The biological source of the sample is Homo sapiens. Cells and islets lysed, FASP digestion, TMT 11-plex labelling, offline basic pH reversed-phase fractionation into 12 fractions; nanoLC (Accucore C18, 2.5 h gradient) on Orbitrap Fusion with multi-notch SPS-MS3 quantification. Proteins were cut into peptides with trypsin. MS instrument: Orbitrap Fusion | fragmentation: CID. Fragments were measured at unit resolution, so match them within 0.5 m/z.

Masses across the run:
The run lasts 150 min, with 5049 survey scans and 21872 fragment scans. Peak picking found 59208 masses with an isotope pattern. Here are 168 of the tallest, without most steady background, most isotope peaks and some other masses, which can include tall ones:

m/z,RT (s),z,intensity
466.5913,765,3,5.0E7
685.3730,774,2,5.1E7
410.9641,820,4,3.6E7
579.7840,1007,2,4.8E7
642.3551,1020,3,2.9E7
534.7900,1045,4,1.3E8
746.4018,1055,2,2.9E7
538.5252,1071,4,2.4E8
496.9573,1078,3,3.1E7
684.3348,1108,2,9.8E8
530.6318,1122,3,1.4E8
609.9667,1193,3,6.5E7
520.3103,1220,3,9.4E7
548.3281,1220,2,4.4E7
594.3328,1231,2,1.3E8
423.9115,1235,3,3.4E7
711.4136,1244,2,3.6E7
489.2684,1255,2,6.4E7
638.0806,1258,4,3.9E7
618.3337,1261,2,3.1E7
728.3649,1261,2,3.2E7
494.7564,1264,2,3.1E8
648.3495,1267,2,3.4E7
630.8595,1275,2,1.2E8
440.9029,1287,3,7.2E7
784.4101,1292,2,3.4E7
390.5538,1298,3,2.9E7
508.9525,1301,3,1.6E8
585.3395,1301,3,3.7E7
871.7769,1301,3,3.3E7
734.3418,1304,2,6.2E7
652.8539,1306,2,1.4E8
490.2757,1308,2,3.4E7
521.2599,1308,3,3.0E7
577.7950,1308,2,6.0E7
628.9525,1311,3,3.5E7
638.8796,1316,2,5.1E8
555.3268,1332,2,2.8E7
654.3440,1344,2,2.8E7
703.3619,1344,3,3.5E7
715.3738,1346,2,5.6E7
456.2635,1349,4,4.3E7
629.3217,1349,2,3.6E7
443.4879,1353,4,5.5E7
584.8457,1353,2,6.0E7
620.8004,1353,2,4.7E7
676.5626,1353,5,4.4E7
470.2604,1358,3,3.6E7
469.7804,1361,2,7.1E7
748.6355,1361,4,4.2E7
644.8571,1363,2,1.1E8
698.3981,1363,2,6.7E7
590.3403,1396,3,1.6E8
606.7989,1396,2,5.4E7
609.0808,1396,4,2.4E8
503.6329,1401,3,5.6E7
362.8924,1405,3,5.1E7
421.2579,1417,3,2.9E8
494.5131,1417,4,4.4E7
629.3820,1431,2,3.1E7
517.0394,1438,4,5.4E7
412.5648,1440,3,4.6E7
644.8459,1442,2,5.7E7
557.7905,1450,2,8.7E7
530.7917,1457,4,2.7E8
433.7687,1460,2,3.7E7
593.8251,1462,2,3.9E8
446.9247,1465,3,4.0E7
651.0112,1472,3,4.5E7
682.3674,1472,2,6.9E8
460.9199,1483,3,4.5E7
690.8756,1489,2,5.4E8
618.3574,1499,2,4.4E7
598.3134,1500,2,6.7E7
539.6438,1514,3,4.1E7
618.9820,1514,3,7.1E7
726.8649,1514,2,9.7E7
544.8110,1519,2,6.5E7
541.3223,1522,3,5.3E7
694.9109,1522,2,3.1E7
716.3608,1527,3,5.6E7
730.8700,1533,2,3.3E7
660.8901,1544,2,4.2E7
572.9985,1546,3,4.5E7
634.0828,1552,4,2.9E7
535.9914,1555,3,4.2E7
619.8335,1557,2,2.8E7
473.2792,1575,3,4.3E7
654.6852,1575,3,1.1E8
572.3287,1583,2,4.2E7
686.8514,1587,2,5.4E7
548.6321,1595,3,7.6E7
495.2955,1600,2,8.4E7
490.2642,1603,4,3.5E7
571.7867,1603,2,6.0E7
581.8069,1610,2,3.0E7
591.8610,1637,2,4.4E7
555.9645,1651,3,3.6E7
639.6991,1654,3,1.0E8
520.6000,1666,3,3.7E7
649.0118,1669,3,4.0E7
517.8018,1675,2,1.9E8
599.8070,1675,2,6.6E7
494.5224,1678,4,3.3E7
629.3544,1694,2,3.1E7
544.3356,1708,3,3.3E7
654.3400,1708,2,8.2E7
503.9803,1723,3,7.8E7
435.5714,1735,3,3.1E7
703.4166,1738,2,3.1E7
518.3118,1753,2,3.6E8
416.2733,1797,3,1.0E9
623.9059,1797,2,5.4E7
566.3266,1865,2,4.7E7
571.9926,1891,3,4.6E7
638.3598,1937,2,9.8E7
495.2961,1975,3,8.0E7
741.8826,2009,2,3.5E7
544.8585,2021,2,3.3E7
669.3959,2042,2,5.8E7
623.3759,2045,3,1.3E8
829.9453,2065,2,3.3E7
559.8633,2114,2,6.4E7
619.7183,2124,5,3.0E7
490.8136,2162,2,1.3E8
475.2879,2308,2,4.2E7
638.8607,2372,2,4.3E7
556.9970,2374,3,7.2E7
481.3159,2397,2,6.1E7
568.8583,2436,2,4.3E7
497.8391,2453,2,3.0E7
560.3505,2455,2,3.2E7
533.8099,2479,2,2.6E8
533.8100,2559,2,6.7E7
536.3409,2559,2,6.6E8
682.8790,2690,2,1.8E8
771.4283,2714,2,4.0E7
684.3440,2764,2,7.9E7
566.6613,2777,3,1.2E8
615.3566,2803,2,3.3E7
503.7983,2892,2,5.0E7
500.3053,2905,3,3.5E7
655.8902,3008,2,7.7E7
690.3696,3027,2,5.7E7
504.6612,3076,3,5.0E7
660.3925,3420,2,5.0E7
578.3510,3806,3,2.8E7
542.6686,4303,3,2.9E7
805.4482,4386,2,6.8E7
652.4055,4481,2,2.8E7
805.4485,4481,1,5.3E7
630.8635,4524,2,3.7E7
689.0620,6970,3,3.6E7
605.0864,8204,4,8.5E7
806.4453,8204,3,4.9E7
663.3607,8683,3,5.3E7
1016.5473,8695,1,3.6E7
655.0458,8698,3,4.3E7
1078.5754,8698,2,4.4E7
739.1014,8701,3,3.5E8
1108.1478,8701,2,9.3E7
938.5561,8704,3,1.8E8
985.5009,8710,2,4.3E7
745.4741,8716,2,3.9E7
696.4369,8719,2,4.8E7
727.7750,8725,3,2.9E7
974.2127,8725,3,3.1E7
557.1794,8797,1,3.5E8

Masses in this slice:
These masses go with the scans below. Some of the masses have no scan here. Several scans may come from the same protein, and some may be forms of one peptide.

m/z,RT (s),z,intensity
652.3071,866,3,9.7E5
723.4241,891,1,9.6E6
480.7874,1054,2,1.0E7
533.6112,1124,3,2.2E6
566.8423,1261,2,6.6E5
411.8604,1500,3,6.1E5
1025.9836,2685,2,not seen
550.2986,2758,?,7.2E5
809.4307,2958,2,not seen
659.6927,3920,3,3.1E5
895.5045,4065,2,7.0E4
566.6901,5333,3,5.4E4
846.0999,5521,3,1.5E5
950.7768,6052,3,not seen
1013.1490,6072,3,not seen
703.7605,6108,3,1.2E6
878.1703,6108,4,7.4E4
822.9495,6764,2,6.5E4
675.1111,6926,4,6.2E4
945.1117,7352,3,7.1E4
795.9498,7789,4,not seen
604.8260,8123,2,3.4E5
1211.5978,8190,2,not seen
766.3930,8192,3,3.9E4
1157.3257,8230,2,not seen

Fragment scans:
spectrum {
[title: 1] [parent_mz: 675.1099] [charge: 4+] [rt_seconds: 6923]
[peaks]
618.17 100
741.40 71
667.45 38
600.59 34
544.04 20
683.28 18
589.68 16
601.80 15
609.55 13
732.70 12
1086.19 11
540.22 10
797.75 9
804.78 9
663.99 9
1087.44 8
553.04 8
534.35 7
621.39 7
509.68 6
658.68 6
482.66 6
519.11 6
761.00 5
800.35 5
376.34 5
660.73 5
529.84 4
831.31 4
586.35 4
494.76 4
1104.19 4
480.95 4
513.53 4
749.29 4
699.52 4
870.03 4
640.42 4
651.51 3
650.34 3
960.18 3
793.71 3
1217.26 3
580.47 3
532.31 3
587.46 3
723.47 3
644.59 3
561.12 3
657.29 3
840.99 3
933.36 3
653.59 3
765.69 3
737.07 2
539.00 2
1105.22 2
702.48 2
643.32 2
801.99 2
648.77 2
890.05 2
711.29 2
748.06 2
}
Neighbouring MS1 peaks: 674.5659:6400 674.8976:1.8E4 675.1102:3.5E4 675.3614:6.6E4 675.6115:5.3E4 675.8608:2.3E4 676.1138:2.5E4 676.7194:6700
Proposed peptide: [TMT6plex]-EVEDEEGSLFVGVDTIHVHK[TMT6plex] 99%
Source protein: Chymotrypsin-C (CTRC, Q99895)
Assignments:
  376.34 y1
  540.22 y7²⁺
  553.04 b8²⁺
  589.68 y8²⁺
  618.17 y9²⁺
  667.45 y10²⁺
  683.28 b10²⁺
  702.48 b4
  732.70 b11²⁺ or y11-NH3²⁺
  741.40 y11²⁺
  797.75 y12²⁺
  831.31 b5
  840.99 y13²⁺

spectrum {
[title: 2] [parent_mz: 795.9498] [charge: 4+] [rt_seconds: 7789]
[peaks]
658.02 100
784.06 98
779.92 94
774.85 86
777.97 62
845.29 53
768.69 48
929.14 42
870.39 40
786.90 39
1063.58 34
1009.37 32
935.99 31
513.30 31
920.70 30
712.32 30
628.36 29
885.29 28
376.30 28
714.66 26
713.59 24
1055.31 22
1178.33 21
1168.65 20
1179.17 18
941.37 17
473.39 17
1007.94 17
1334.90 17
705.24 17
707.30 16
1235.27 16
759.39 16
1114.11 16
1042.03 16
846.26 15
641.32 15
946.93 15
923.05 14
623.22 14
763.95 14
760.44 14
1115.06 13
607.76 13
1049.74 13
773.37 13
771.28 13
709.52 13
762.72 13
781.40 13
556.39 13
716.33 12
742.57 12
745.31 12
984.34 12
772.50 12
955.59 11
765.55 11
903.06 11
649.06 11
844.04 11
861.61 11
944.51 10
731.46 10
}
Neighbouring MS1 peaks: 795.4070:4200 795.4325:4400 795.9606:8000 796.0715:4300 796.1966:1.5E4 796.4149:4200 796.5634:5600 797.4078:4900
Proposed peptide: [TMT6plex]-LVNC[Carbamidomethyl]EPIGTQASK[TMT6plex]LEEQIAQHK[TMT6plex] 99%
Source protein: Dystonin (DST, Q03001)
Assignments:
  376.30 y1
  513.30 y2
  556.39 b3
  623.22 y3-H2O
  641.32 y3
  709.52 y15³⁺
  712.32 y4
  716.33 b4
  845.29 b5
  846.26 b5 M+1
  885.29 y11²⁺
  920.70 y12²⁺
  929.14 b13²⁺
  935.99 b21³⁺
  946.93 y21³⁺
  984.34 y13²⁺
  1055.31 b7 or y15-NH3²⁺
  1063.58 y15²⁺
  1168.65 y17²⁺
  1235.27 b18²⁺
  1334.90 b20²⁺

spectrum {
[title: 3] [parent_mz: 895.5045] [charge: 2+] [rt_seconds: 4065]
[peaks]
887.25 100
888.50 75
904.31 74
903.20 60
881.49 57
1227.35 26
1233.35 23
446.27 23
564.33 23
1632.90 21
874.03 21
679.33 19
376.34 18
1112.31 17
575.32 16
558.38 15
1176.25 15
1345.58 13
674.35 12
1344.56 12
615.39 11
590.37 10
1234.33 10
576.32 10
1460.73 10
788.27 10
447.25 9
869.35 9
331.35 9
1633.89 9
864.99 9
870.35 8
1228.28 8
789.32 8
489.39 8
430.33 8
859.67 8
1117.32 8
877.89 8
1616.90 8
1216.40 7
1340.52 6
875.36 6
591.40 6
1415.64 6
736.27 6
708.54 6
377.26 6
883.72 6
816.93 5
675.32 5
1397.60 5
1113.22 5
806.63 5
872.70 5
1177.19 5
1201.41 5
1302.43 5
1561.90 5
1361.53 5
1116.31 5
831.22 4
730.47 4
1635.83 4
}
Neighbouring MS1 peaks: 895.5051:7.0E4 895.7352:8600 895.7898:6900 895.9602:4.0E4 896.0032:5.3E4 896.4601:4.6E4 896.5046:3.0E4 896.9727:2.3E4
Proposed peptide: [TMT6plex]-TDEVNDPSLTIK[TMT6plex] 99%
Source protein: Cytochrome c oxidase subunit 2 (MT-CO2, P00403)
Assignments:
  331.35 b1
  376.34 y1
  377.26 y1 M+1
  446.27 b2
  447.25 b2 M+1
  489.39 y2
  575.32 b3
  590.37 y3
  674.35 b4
  675.32 b4 M+1
  730.47 y11²⁺
  788.27 b5
  875.36 a6
  903.20 b6
  1344.56 y10
  1397.60 b11-NH3

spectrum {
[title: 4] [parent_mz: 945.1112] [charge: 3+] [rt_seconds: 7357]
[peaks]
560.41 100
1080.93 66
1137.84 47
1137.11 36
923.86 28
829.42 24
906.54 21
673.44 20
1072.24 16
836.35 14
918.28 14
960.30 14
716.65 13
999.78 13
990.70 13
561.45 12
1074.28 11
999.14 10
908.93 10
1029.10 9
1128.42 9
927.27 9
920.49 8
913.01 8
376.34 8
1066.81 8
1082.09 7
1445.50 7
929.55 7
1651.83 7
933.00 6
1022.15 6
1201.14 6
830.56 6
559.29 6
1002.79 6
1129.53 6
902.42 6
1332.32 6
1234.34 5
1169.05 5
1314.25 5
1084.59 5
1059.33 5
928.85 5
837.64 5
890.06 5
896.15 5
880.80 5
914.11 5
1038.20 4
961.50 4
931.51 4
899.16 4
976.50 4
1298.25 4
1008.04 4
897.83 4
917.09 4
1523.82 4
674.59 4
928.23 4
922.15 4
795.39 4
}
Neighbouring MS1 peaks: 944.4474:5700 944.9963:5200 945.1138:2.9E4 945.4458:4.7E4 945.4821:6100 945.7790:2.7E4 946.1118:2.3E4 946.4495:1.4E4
Proposed peptide: [TMT6plex]-MANGLIMNC[Carbamidomethyl]C[Carbamidomethyl]EQC[Carbamidomethyl]GEYLPSK[TMT6plex] 99%
Source protein: Zinc finger MYM-type protein 2 (ZMYM2, Q9UBW7)
Assignments:
  376.34 y1
  560.41 y3
  561.45 y3 M+1
  673.44 y4
  674.59 y4 M+1
  829.42 b6
  830.56 b6 M+1
  836.35 y5
  906.54 b13²⁺
  960.30 b7
  961.50 b7 M+1
  990.70 b15-H2O²⁺
  999.78 b15²⁺
  1072.24 b16-H2O²⁺
  1080.93 b16²⁺
  1128.42 b17-H2O²⁺
  1137.84 b17²⁺
  1523.82 b11
  1651.83 b12

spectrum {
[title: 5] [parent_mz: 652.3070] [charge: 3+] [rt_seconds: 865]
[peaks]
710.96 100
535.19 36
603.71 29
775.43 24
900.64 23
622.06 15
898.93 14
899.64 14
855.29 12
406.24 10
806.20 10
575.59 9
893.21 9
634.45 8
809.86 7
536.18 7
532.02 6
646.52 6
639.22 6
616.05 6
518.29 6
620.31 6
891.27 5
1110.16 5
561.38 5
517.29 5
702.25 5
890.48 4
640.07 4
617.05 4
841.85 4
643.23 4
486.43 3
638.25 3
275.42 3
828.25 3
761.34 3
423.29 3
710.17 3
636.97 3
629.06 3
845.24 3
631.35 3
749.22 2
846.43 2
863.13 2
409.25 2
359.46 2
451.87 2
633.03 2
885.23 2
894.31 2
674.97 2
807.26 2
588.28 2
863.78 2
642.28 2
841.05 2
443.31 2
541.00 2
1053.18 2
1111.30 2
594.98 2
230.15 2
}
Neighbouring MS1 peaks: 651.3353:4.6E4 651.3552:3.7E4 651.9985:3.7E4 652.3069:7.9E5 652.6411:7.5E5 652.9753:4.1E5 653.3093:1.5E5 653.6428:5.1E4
Proposed peptide: [TMT6plex]-YRAPQGC[Carbamidomethyl]SGVDEC[Carbamidomethyl]AR 99%
Source protein: Pre-B-cell leukemia transcription factor-interacting protein 1 (PBXIP1, Q96AQ6)
Assignments:
  406.24 y3
  535.19 y4
  536.18 y4 M+1
  575.59 b8²⁺
  603.71 b9²⁺
  620.31 b3
  710.96 b11²⁺
  749.22 y6
  775.43 b12²⁺
  806.20 y7
  807.26 y7 M+1
  855.29 b13²⁺
  893.21 y8
  894.31 y8 M+1
  1053.18 y9

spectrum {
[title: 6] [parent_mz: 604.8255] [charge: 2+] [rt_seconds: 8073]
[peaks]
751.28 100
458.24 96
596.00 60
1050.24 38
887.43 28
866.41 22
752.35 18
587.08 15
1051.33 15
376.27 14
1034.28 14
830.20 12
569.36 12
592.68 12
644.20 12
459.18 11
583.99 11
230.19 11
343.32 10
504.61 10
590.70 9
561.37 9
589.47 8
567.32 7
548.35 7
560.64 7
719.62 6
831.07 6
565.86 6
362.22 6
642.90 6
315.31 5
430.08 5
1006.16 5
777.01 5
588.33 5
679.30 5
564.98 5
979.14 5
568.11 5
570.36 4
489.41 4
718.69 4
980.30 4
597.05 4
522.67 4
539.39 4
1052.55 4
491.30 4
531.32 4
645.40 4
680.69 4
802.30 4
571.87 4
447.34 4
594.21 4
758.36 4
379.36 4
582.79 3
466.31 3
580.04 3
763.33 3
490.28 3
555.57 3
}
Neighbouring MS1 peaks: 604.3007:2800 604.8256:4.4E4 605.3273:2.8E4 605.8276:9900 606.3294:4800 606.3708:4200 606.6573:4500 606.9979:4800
Proposed peptide: [TMT6plex]-IDWWGFR 98%
Source protein: Chymotrypsin-C (CTRC, Q99895)
Assignments:
  315.31 a1
  343.32 b1
  362.22 y3-NH3
  376.27 y5²⁺
  458.24 b2
  459.18 b2 M+1
  596.00 precursor-H2O²⁺
  644.20 b3
  751.28 y5
  752.35 y5 M+1
  830.20 b4
  831.07 b4 M+1
  866.41 y6
  887.43 b5
  1034.28 b6

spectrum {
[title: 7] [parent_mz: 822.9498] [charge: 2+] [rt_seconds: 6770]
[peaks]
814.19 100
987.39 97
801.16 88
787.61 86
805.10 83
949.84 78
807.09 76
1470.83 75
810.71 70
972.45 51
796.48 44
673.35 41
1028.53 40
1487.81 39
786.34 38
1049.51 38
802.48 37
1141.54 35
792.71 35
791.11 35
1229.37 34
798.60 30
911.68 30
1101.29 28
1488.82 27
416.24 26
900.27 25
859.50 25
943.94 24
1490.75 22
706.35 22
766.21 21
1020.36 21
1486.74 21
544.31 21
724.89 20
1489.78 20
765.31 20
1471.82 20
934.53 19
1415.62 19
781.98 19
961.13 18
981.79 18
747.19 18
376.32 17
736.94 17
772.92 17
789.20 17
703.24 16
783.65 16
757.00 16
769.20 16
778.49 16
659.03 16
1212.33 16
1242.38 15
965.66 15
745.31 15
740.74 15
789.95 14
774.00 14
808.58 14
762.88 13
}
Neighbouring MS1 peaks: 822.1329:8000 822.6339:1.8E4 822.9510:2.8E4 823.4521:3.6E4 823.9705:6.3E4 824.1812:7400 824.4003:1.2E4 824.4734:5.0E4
Proposed peptide: [TMT6plex]-WQELNQLTIDR 99%
Source protein: Dystonin (DST, Q03001)
Assignments:
  416.24 b1
  544.31 b2
  673.35 b3
  745.31 y6
  769.20 b4-NH3
  786.34 b4
  814.19 precursor-H2O²⁺
  859.50 y7
  900.27 b5
  972.45 y8
  1028.53 b6
  1101.29 y9
  1141.54 b7
  1229.37 y10
  1470.83 b10
  1471.82 b10 M+1

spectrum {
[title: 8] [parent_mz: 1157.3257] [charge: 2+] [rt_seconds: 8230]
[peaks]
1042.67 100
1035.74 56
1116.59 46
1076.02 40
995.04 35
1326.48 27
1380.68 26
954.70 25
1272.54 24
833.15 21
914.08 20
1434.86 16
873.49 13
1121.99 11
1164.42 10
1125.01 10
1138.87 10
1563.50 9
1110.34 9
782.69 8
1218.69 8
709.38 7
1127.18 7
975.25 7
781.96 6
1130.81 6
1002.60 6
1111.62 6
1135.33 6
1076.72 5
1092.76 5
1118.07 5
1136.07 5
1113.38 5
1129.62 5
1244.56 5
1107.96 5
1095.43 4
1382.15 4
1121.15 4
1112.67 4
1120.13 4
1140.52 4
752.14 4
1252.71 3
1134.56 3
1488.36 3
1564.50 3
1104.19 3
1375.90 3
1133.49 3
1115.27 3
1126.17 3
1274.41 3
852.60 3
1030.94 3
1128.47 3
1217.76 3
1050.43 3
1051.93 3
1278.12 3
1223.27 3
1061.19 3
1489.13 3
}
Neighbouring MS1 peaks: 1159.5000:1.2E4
Proposed peptide: no peptide assigned

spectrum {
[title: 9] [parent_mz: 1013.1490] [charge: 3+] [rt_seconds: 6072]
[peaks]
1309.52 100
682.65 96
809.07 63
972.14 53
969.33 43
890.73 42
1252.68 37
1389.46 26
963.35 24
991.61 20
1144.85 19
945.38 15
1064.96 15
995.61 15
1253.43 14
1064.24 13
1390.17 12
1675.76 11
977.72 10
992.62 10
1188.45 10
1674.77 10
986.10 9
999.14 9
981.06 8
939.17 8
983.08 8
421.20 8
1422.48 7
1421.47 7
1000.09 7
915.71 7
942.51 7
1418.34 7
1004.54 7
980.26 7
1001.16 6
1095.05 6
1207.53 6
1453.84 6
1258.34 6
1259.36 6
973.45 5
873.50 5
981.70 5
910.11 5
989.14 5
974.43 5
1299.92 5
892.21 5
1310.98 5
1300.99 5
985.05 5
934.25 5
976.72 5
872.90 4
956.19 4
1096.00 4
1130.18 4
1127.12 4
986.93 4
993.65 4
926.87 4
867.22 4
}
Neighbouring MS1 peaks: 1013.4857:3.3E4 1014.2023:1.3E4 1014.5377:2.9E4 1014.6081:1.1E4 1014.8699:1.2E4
Proposed peptide: [TMT6plex]-LNQTTFTATRPGVYYGQC[Carbamidomethyl]SEIC[Carbamidomethyl]GAN 99%
Source protein: Cytochrome c oxidase subunit 2 (MT-CO2, P00403)
Assignments:
  421.20 y4
  682.65 b10²⁺
  809.07 b13²⁺
  890.73 b14²⁺
  972.14 b15²⁺
  991.61 b16-H2O²⁺
  1064.96 b17²⁺
  1144.85 b18²⁺
  1188.45 b19²⁺
  1207.53 b9
  1252.68 b20²⁺
  1258.34 y11
  1259.36 y11 M+1
  1309.52 b21²⁺
  1389.46 b22²⁺
  1421.47 y12
  1422.48 y12 M+1
  1674.77 y15
  1675.76 y15 M+1

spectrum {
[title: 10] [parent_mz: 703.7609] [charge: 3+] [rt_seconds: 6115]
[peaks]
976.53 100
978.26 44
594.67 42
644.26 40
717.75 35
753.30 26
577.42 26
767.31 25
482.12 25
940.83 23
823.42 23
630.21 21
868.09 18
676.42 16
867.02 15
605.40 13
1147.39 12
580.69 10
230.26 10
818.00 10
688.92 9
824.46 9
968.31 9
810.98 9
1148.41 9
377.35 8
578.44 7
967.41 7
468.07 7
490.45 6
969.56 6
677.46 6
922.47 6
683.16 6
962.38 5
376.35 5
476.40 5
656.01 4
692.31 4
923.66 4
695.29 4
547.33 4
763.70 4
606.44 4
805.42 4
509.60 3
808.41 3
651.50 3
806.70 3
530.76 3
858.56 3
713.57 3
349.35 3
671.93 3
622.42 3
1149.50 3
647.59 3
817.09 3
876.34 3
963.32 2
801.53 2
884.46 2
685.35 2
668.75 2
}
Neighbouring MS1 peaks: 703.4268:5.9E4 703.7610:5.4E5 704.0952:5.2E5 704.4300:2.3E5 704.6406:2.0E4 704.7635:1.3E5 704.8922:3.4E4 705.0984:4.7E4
Proposed peptide: [TMT6plex]-FVEK[TMT6plex]PQVFVSNK[TMT6plex] 99%
Source protein: Mannose-1-phosphate guanylyltransferase catalytic subunit beta (GMPPB, Q9Y5P6)
Assignments:
  349.35 a1
  376.35 y1
  377.35 b1
  476.40 b2
  482.12 b4²⁺
  490.45 y2
  577.42 y3
  578.44 y3 M+1
  594.67 b6²⁺
  605.40 b3
  606.44 b3 M+1
  644.26 b7²⁺
  676.42 y4
  677.46 y4 M+1
  717.75 b8²⁺
  753.30 y9²⁺
  767.31 b9²⁺
  805.42 y5-H2O
  810.98 b10²⁺
  823.42 y5
  824.46 y5 M+1
  867.02 y11²⁺
  922.47 y6
  923.66 y6 M+1

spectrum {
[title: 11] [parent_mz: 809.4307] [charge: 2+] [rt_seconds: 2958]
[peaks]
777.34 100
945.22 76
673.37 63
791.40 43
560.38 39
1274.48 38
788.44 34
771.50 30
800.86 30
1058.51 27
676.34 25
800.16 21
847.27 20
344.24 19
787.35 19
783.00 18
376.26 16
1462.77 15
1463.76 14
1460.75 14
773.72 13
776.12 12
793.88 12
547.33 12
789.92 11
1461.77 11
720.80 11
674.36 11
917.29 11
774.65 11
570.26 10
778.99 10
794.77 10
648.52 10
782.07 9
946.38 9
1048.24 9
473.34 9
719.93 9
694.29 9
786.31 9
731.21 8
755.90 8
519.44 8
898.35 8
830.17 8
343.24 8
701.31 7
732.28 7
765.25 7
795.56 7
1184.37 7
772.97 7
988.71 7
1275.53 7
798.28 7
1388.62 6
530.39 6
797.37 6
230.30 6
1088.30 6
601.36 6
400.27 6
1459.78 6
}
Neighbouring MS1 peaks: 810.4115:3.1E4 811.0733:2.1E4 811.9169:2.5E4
Proposed peptide: [TMT6plex]-NPEMEDLPSK[TMT6plex] 99%
Source protein: Nuclear valosin-containing protein-like (NVL, O15381)
Assignments:
  344.24 b1
  376.26 y1
  560.38 y3
  570.26 b3
  673.37 y4
  674.36 y4 M+1
  701.31 b4
  788.44 y5
  945.22 b6
  946.38 b6 M+1
  1058.51 b7
  1274.48 y9
  1275.53 y9 M+1

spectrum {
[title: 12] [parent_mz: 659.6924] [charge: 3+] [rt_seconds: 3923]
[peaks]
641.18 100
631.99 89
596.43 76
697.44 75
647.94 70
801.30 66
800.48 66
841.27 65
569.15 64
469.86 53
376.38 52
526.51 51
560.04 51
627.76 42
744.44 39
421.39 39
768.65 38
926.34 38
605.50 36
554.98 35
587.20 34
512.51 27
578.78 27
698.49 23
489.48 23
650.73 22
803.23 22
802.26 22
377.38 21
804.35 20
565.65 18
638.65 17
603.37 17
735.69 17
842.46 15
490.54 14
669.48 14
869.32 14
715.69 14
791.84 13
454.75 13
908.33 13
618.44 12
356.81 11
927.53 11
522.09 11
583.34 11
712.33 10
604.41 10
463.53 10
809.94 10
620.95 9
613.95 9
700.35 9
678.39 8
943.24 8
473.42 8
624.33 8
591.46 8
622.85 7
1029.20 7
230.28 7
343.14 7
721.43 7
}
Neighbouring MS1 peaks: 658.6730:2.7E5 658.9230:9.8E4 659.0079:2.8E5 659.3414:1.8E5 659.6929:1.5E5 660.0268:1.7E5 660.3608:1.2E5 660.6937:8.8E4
Proposed peptide: [TMT6plex]-SHEEEPLGTAGPLALAR 99%
Source protein: Mannose-1-phosphate guanylyltransferase catalytic subunit beta (GMPPB, Q9Y5P6)
Assignments:
  356.81 b4²⁺
  421.39 b5²⁺
  469.86 b6²⁺
  526.51 b7²⁺
  554.98 b8²⁺
  569.15 y12²⁺
  583.34 b3
  596.43 b9-H2O²⁺
  605.50 b9²⁺
  624.33 y13-H2O²⁺
  631.99 b10-H2O²⁺
  641.18 b10²⁺
  669.48 b11²⁺
  697.44 y7
  698.49 y7 M+1
  712.33 b4
  768.65 y8
  809.94 b14²⁺
  841.27 b5
  842.46 b5 M+1
  869.32 y9
  926.34 y10
  927.53 y10 M+1

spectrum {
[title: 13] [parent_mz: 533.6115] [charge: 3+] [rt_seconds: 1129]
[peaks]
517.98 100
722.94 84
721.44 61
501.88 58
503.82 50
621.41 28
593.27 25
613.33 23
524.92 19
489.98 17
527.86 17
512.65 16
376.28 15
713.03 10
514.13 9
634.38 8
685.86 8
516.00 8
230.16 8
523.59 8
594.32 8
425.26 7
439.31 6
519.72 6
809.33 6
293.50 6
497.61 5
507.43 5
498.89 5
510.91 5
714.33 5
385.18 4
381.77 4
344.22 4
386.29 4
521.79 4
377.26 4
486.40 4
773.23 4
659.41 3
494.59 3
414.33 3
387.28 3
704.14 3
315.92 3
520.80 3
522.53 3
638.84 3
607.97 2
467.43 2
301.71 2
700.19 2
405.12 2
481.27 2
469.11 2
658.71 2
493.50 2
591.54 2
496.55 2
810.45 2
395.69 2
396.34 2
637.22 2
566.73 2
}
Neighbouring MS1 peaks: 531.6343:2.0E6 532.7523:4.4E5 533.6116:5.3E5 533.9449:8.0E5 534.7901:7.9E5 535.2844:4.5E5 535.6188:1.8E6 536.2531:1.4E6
Proposed peptide: [TMT6plex]-RPFC[Carbamidomethyl]SEGC[Carbamidomethyl]K[TMT6plex] 98%
Source protein: Zinc finger MYM-type protein 2 (ZMYM2, Q9UBW7)
Assignments:
  376.28 y1
  377.26 y1 M+1
  503.82 b6²⁺
  527.86 precursor-H2O³⁺
  593.27 y3
  594.32 y3 M+1
  613.33 b3-NH3
  809.33 y5
  810.45 y5 M+1

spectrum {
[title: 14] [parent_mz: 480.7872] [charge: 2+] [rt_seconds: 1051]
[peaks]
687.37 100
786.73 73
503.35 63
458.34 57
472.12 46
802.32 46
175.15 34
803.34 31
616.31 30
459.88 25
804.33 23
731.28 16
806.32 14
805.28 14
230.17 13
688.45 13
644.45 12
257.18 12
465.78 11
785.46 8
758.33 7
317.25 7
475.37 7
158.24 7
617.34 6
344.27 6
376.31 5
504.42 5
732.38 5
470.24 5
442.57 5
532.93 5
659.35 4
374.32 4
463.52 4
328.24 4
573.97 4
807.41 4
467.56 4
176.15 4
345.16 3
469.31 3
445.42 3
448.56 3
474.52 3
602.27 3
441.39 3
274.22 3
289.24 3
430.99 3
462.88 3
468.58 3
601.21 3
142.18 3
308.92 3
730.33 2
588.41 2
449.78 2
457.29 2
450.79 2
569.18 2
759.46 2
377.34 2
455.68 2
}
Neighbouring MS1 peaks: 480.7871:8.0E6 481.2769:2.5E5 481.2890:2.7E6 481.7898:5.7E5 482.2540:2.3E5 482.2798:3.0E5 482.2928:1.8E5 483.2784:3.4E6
Proposed peptide: [TMT6plex]-SGELAVR 90%
Source protein: Very long-chain specific acyl-CoA dehydrogenase, mitochondrial (ACADVL, P49748)
Assignments:
  175.15 y1
  257.18 y2-NH3
  274.22 y2
  289.24 a1
  317.25 b1
  328.24 y3-NH3
  374.32 b2
  441.39 y4-NH3
  458.34 y4
  472.12 precursor-H2O²⁺
  475.37 a3
  503.35 b3
  504.42 b3 M+1
  588.41 a4
  616.31 b4
  617.34 b4 M+1
  644.45 y6
  687.37 b5
  688.45 b5 M+1

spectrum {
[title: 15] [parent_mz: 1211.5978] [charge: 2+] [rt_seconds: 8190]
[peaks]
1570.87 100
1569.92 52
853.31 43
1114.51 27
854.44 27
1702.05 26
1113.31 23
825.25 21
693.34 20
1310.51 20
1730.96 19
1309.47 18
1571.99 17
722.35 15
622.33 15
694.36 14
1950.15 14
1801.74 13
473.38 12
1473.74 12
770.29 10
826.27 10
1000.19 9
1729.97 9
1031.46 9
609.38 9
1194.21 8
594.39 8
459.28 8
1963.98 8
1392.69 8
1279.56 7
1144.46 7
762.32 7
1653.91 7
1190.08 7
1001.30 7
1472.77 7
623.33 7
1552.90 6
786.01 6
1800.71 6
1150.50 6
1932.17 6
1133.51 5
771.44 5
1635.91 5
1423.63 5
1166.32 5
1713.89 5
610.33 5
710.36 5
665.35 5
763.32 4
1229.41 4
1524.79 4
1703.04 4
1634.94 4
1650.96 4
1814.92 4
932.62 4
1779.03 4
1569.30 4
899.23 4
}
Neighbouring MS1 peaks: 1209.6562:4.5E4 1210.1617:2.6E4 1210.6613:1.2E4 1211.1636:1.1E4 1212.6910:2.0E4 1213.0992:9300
Proposed peptide: [TMT6plex]-TQYAC[Carbamidomethyl]PPFDLTEC[Carbamidomethyl]SFK[TMT6plex] 99%
Source protein: Cation-independent mannose-6-phosphate receptor (IGF2R, P11717)
Assignments:
  459.28 b2
  594.39 a3
  622.33 b3
  623.33 b3 M+1
  665.35 a4
  693.34 b4
  770.29 y4
  771.44 y4 M+1
  825.25 a5
  853.31 b5
  854.44 b5 M+1
  899.23 y5
  1000.19 y6
  1001.30 y6 M+1
  1113.31 y7
  1309.47 b9
  1472.77 y10
  1569.92 y11
  1729.97 y12
  1800.71 y13
  1963.98 y14

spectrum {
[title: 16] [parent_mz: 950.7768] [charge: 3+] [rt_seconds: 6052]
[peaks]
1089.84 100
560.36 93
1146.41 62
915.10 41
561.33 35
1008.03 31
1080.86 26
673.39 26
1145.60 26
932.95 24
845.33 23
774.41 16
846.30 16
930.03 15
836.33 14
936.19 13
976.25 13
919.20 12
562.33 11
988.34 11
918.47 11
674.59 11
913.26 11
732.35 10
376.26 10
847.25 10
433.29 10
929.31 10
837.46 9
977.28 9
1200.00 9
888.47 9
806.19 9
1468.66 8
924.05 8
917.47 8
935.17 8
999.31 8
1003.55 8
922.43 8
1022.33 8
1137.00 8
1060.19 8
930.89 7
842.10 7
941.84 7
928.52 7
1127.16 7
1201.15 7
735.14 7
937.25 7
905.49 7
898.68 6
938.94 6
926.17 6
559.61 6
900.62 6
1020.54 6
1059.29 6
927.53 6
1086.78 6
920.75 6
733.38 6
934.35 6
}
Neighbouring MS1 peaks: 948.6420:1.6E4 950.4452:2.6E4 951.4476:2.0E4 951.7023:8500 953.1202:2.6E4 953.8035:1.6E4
Proposed peptide: [TMT6plex]-M[Oxidation]AN[Deamidated]GLIMNC[Carbamidomethyl]C[Carbamidomethyl]EQC[Carbamidomethyl]GEYLPSK[TMT6plex] 35%; or [TMT6plex]-M[Oxidation]ANGLIMN[Deamidated]C[Carbamidomethyl]C[Carbamidomethyl]EQC[Carbamidomethyl]GEYLPSK[TMT6plex] 20%; or [TMT6plex]-M[Oxidation]ANGLIMNC[Carbamidomethyl]C[Carbamidomethyl]EQC[Carbamidomethyl]GEYLPSK[TMT6plex] selected as M+1 15%; or [TMT6plex]-M[Oxidation]ANGLIMNC[Carbamidomethyl]C[Carbamidomethyl]EQ[Deamidated]C[Carbamidomethyl]GEYLPSK[TMT6plex] 5%
Source protein: Zinc finger MYM-type protein 2 (ZMYM2, Q9UBW7), if the peptide is right
Assignments (top candidate):
  376.26 y1
  560.36 y3
  561.33 y3 M+1
  673.39 y4
  674.59 y4 M+1
  733.38 b5
  836.33 y5
  837.46 y5 M+1
  915.10 b13²⁺
  928.52 y13-H2O²⁺
  934.35 b14-H2O²⁺
  1008.03 b15²⁺
  1059.29 y15²⁺
  1089.84 b16²⁺
  1137.00 b17-H2O²⁺
  1146.41 b17²⁺

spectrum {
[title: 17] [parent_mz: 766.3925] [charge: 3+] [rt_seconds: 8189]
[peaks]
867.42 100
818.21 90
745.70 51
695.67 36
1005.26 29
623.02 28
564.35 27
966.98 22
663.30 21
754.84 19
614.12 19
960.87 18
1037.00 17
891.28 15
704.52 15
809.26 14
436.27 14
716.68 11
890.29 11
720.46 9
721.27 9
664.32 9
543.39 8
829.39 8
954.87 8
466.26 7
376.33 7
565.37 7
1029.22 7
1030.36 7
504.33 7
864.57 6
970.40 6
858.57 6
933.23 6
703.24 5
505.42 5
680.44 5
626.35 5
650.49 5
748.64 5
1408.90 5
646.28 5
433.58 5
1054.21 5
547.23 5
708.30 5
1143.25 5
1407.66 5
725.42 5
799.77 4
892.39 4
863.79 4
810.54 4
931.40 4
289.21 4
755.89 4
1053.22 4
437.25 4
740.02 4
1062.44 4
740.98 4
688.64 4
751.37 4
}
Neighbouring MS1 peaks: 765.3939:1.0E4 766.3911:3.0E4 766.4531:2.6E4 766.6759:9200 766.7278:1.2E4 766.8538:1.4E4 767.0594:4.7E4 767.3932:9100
Proposed peptide: [TMT6plex]-SIIC[Carbamidomethyl]YYNTYQVVQFNR 99%
Source protein: Ragulator complex protein LAMTOR3 (LAMTOR3, Q9UHA4)
Assignments:
  436.27 y3
  437.25 y3 M+1
  543.39 b3
  547.23 y4-NH3
  564.35 y4
  565.37 y4 M+1
  614.12 b8-H2O²⁺
  623.02 b8²⁺
  663.30 y5
  664.32 y5 M+1
  695.67 b9-H2O²⁺
  704.52 b9²⁺
  716.68 y11²⁺
  818.21 b11²⁺
  858.57 b12-H2O²⁺
  867.42 b12²⁺
  931.40 b13²⁺
  1005.26 b14²⁺
  1407.66 b9

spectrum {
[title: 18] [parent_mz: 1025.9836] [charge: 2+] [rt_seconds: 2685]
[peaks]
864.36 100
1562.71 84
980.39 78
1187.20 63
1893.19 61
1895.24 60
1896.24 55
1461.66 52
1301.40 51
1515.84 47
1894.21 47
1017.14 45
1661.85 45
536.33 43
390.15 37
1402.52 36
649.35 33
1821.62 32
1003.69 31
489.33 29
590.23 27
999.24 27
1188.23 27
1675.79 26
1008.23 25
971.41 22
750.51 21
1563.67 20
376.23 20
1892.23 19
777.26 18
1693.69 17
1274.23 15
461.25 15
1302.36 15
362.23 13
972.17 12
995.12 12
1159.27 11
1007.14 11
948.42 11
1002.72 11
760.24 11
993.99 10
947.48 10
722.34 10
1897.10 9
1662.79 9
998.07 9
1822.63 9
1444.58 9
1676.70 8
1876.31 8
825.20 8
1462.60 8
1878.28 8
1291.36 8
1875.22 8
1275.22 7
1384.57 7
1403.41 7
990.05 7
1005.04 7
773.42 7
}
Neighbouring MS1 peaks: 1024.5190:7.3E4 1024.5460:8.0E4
Proposed peptide: [TMT6plex]-C[Carbamidomethyl]VTC[Carbamidomethyl]NYC[Carbamidomethyl]SQLC[Carbamidomethyl]K[TMT6plex] 99%
Source protein: Zinc finger MYM-type protein 2 (ZMYM2, Q9UBW7)
Assignments:
  362.23 a1
  376.23 y1
  390.15 b1
  461.25 a2
  489.33 b2
  536.33 y2
  590.23 b3
  649.35 y3
  722.34 a4
  750.51 b4
  760.24 y4-NH3
  777.26 y4
  864.36 b5 or y5
  1017.14 precursor-H2O²⁺
  1187.20 b7 or y7
  1301.40 y8
  1302.36 y8 M+1
  1384.57 b9-H2O
  1402.52 b9
  1403.41 b9 M+1
  1444.58 y9-NH3
  1461.66 y9
  1462.60 y9 M+1
  1515.84 b10
  1562.71 y10
  1563.67 y10 M+1
  1661.85 y11
  1662.79 y11 M+1
  1675.79 b11
  1676.70 b11 M+1

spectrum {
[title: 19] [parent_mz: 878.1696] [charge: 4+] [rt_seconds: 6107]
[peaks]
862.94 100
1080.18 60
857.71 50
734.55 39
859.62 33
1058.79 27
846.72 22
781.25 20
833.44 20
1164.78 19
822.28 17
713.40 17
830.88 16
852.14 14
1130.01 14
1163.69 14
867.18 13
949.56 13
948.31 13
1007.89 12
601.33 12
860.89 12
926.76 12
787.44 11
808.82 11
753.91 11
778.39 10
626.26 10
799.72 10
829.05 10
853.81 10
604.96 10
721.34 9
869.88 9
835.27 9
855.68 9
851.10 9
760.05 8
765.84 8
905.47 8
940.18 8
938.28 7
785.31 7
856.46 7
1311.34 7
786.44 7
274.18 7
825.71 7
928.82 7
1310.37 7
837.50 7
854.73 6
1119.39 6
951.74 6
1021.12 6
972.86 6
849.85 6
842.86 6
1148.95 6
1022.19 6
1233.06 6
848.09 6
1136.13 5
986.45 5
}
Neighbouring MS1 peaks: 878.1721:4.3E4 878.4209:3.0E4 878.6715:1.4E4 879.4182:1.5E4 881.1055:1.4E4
Proposed peptide: [TMT6plex]-AGQDM[Oxidation]GLEHGFEK[TMT6plex]PLDSAMSAEEDTDVR 60%; or [TMT6plex]-AGQDMGLEHGFEK[TMT6plex]PLDSAM[Oxidation]SAEEDTDVR 5%
Same sequence; the site is what is uncertain.
Source protein: M-phase phosphoprotein 8 (MPHOSPH8, Q99549), if the peptide is right
Assignments (top candidate):
  274.18 y2
  601.33 b4
  713.40 y13²⁺
  734.55 y6
  787.44 b6-H2O
  859.62 b20³⁺
  938.28 b13²⁺
  986.45 b14²⁺
  1007.89 b24³⁺
  1163.69 y19²⁺

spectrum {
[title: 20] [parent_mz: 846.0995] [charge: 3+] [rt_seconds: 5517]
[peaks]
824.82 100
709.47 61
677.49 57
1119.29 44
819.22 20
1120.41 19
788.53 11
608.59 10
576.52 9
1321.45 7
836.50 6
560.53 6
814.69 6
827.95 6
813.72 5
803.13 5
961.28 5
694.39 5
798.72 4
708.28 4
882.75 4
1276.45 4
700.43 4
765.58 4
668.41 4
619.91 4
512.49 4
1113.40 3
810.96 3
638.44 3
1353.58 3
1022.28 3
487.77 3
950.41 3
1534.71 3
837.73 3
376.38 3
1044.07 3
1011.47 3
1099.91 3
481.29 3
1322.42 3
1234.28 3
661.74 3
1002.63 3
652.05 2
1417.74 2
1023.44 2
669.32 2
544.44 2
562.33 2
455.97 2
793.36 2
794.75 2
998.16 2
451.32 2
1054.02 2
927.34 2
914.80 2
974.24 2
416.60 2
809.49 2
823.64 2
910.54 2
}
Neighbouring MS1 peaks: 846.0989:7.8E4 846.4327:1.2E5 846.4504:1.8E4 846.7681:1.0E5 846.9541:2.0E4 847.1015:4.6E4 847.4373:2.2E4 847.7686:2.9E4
Proposed peptide: [TMT6plex]-IREGM[Oxidation]AALQSDPWQQELYR 99%
Source protein: Very long-chain specific acyl-CoA dehydrogenase, mitochondrial (ACADVL, P49748)
Assignments:
  451.32 y3
  481.29 b2-H2O
  608.59 b9²⁺
  708.28 y5
  709.47 b11²⁺
  819.22 y6-NH3
  836.50 y6
  1022.28 y7
  1023.44 y7 M+1
  1099.91 b17²⁺
  1119.29 y8
  1120.41 y8 M+1
  1321.45 y10
  1322.42 y10 M+1
  1417.74 b11

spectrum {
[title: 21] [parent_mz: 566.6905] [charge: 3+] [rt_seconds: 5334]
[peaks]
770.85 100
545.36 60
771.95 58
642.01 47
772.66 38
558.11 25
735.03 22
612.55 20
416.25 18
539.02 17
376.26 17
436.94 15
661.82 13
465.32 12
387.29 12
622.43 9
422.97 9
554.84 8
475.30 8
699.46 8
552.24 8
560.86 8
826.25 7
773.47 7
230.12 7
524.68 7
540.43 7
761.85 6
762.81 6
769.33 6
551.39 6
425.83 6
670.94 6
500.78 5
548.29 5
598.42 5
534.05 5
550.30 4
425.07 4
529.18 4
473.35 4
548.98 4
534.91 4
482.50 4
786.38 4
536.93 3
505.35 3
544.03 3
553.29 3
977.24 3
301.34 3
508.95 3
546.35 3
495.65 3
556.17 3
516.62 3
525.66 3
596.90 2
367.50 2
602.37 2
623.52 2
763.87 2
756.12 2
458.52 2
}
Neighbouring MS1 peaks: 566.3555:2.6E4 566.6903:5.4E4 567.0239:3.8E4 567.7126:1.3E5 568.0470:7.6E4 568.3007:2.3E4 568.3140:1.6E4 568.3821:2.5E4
Proposed peptide: [TMT6plex]-ADK[TMT6plex]VGFFVK[TMT6plex] 99%
Source protein: Structural maintenance of chromosomes protein 5 (SMC5, Q8IY18)
Assignments:
  301.34 b1
  376.26 y1
  387.29 b3²⁺
  416.25 b2
  436.94 b4²⁺
  465.32 b5²⁺
  475.30 y2
  539.02 b6²⁺
  612.55 b7²⁺
  622.43 y3
  623.52 y3 M+1
  642.01 y7²⁺
  661.82 b8²⁺
  699.46 y8²⁺

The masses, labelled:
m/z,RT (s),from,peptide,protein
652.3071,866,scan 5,[TMT6plex]-YRAPQGC[Carbamidomethyl]SGVDEC[Carbamidomethyl]AR,PBXIP1
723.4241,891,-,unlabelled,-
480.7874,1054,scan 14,[TMT6plex]-SGELAVR,ACADVL
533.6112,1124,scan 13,[TMT6plex]-RPFC[Carbamidomethyl]SEGC[Carbamidomethyl]K[TMT6plex],ZMYM2
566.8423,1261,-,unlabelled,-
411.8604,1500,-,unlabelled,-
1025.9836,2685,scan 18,[TMT6plex]-C[Carbamidomethyl]VTC[Carbamidomethyl]NYC[Carbamidomethyl]SQLC[Carbamidomethyl]K[TMT6plex],ZMYM2
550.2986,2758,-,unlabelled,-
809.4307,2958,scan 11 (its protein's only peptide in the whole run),[TMT6plex]-NPEMEDLPSK[TMT6plex],NVL (rests on one peptide)
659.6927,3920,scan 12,[TMT6plex]-SHEEEPLGTAGPLALAR,GMPPB
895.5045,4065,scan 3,[TMT6plex]-TDEVNDPSLTIK[TMT6plex],MT-CO2
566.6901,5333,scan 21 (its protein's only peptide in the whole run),[TMT6plex]-ADK[TMT6plex]VGFFVK[TMT6plex],SMC5 (rests on one peptide)
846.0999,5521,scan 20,[TMT6plex]-IREGM[Oxidation]AALQSDPWQQELYR,ACADVL
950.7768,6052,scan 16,[TMT6plex]-M[Oxidation]AN[Deamidated]GLIMNC[Carbamidomethyl]C[Carbamidomethyl]EQC[Carbamidomethyl]GEYLPSK[TMT6plex] (only a guess),"ZMYM2, if the peptide is right"
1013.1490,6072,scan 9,[TMT6plex]-LNQTTFTATRPGVYYGQC[Carbamidomethyl]SEIC[Carbamidomethyl]GAN,MT-CO2
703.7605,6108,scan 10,[TMT6plex]-FVEK[TMT6plex]PQVFVSNK[TMT6plex],GMPPB
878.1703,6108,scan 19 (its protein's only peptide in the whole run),[TMT6plex]-AGQDM[Oxidation]GLEHGFEK[TMT6plex]PLDSAMSAEEDTDVR (uncertain),"MPHOSPH8, if the peptide is right (rests on one peptide)"
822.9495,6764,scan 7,[TMT6plex]-WQELNQLTIDR,DST
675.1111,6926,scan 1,[TMT6plex]-EVEDEEGSLFVGVDTIHVHK[TMT6plex],CTRC
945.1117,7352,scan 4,[TMT6plex]-MANGLIMNC[Carbamidomethyl]C[Carbamidomethyl]EQC[Carbamidomethyl]GEYLPSK[TMT6plex],ZMYM2
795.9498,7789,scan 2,[TMT6plex]-LVNC[Carbamidomethyl]EPIGTQASK[TMT6plex]LEEQIAQHK[TMT6plex],DST
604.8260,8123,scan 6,[TMT6plex]-IDWWGFR,CTRC
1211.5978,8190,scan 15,[TMT6plex]-TQYAC[Carbamidomethyl]PPFDLTEC[Carbamidomethyl]SFK[TMT6plex],IGF2R
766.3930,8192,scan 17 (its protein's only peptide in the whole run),[TMT6plex]-SIIC[Carbamidomethyl]YYNTYQVVQFNR,LAMTOR3 (rests on one peptide)
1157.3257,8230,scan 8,unlabelled,-

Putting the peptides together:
- Scans 1 and 6: 2 peptides of Chymotrypsin-C (CTRC, Q99895). These scans cover residues 92-111 and 189-195 of its 268 residues.
- Scans 2 and 7: 2 peptides of Dystonin (DST, Q03001). These scans cover residues 4606-4616 and 5524-5545 of its 7570 residues.
- Scans 3 and 9: 2 peptides of Cytochrome c oxidase subunit 2 (MT-CO2, P00403). These scans cover residues 87-98 and 179-203 of its 227 residues.
- Scans 4, 13 and 18: 3 peptides of Zinc finger MYM-type protein 2 (ZMYM2, Q9UBW7). These scans cover residues 458-477, 701-709 and 724-735 of its 1377 residues. Scan 16 may belong here too.
- Scans 10 and 12: 2 peptides of Mannose-1-phosphate guanylyltransferase catalytic subunit beta (GMPPB, Q9Y5P6). These scans cover residues 78-94 and 159-170 of its 360 residues.
- Scans 14 and 20: 2 peptides of Very long-chain specific acyl-CoA dehydrogenase, mitochondrial (ACADVL, P49748). These scans cover residues 532-538 and 614-632 of its 655 residues.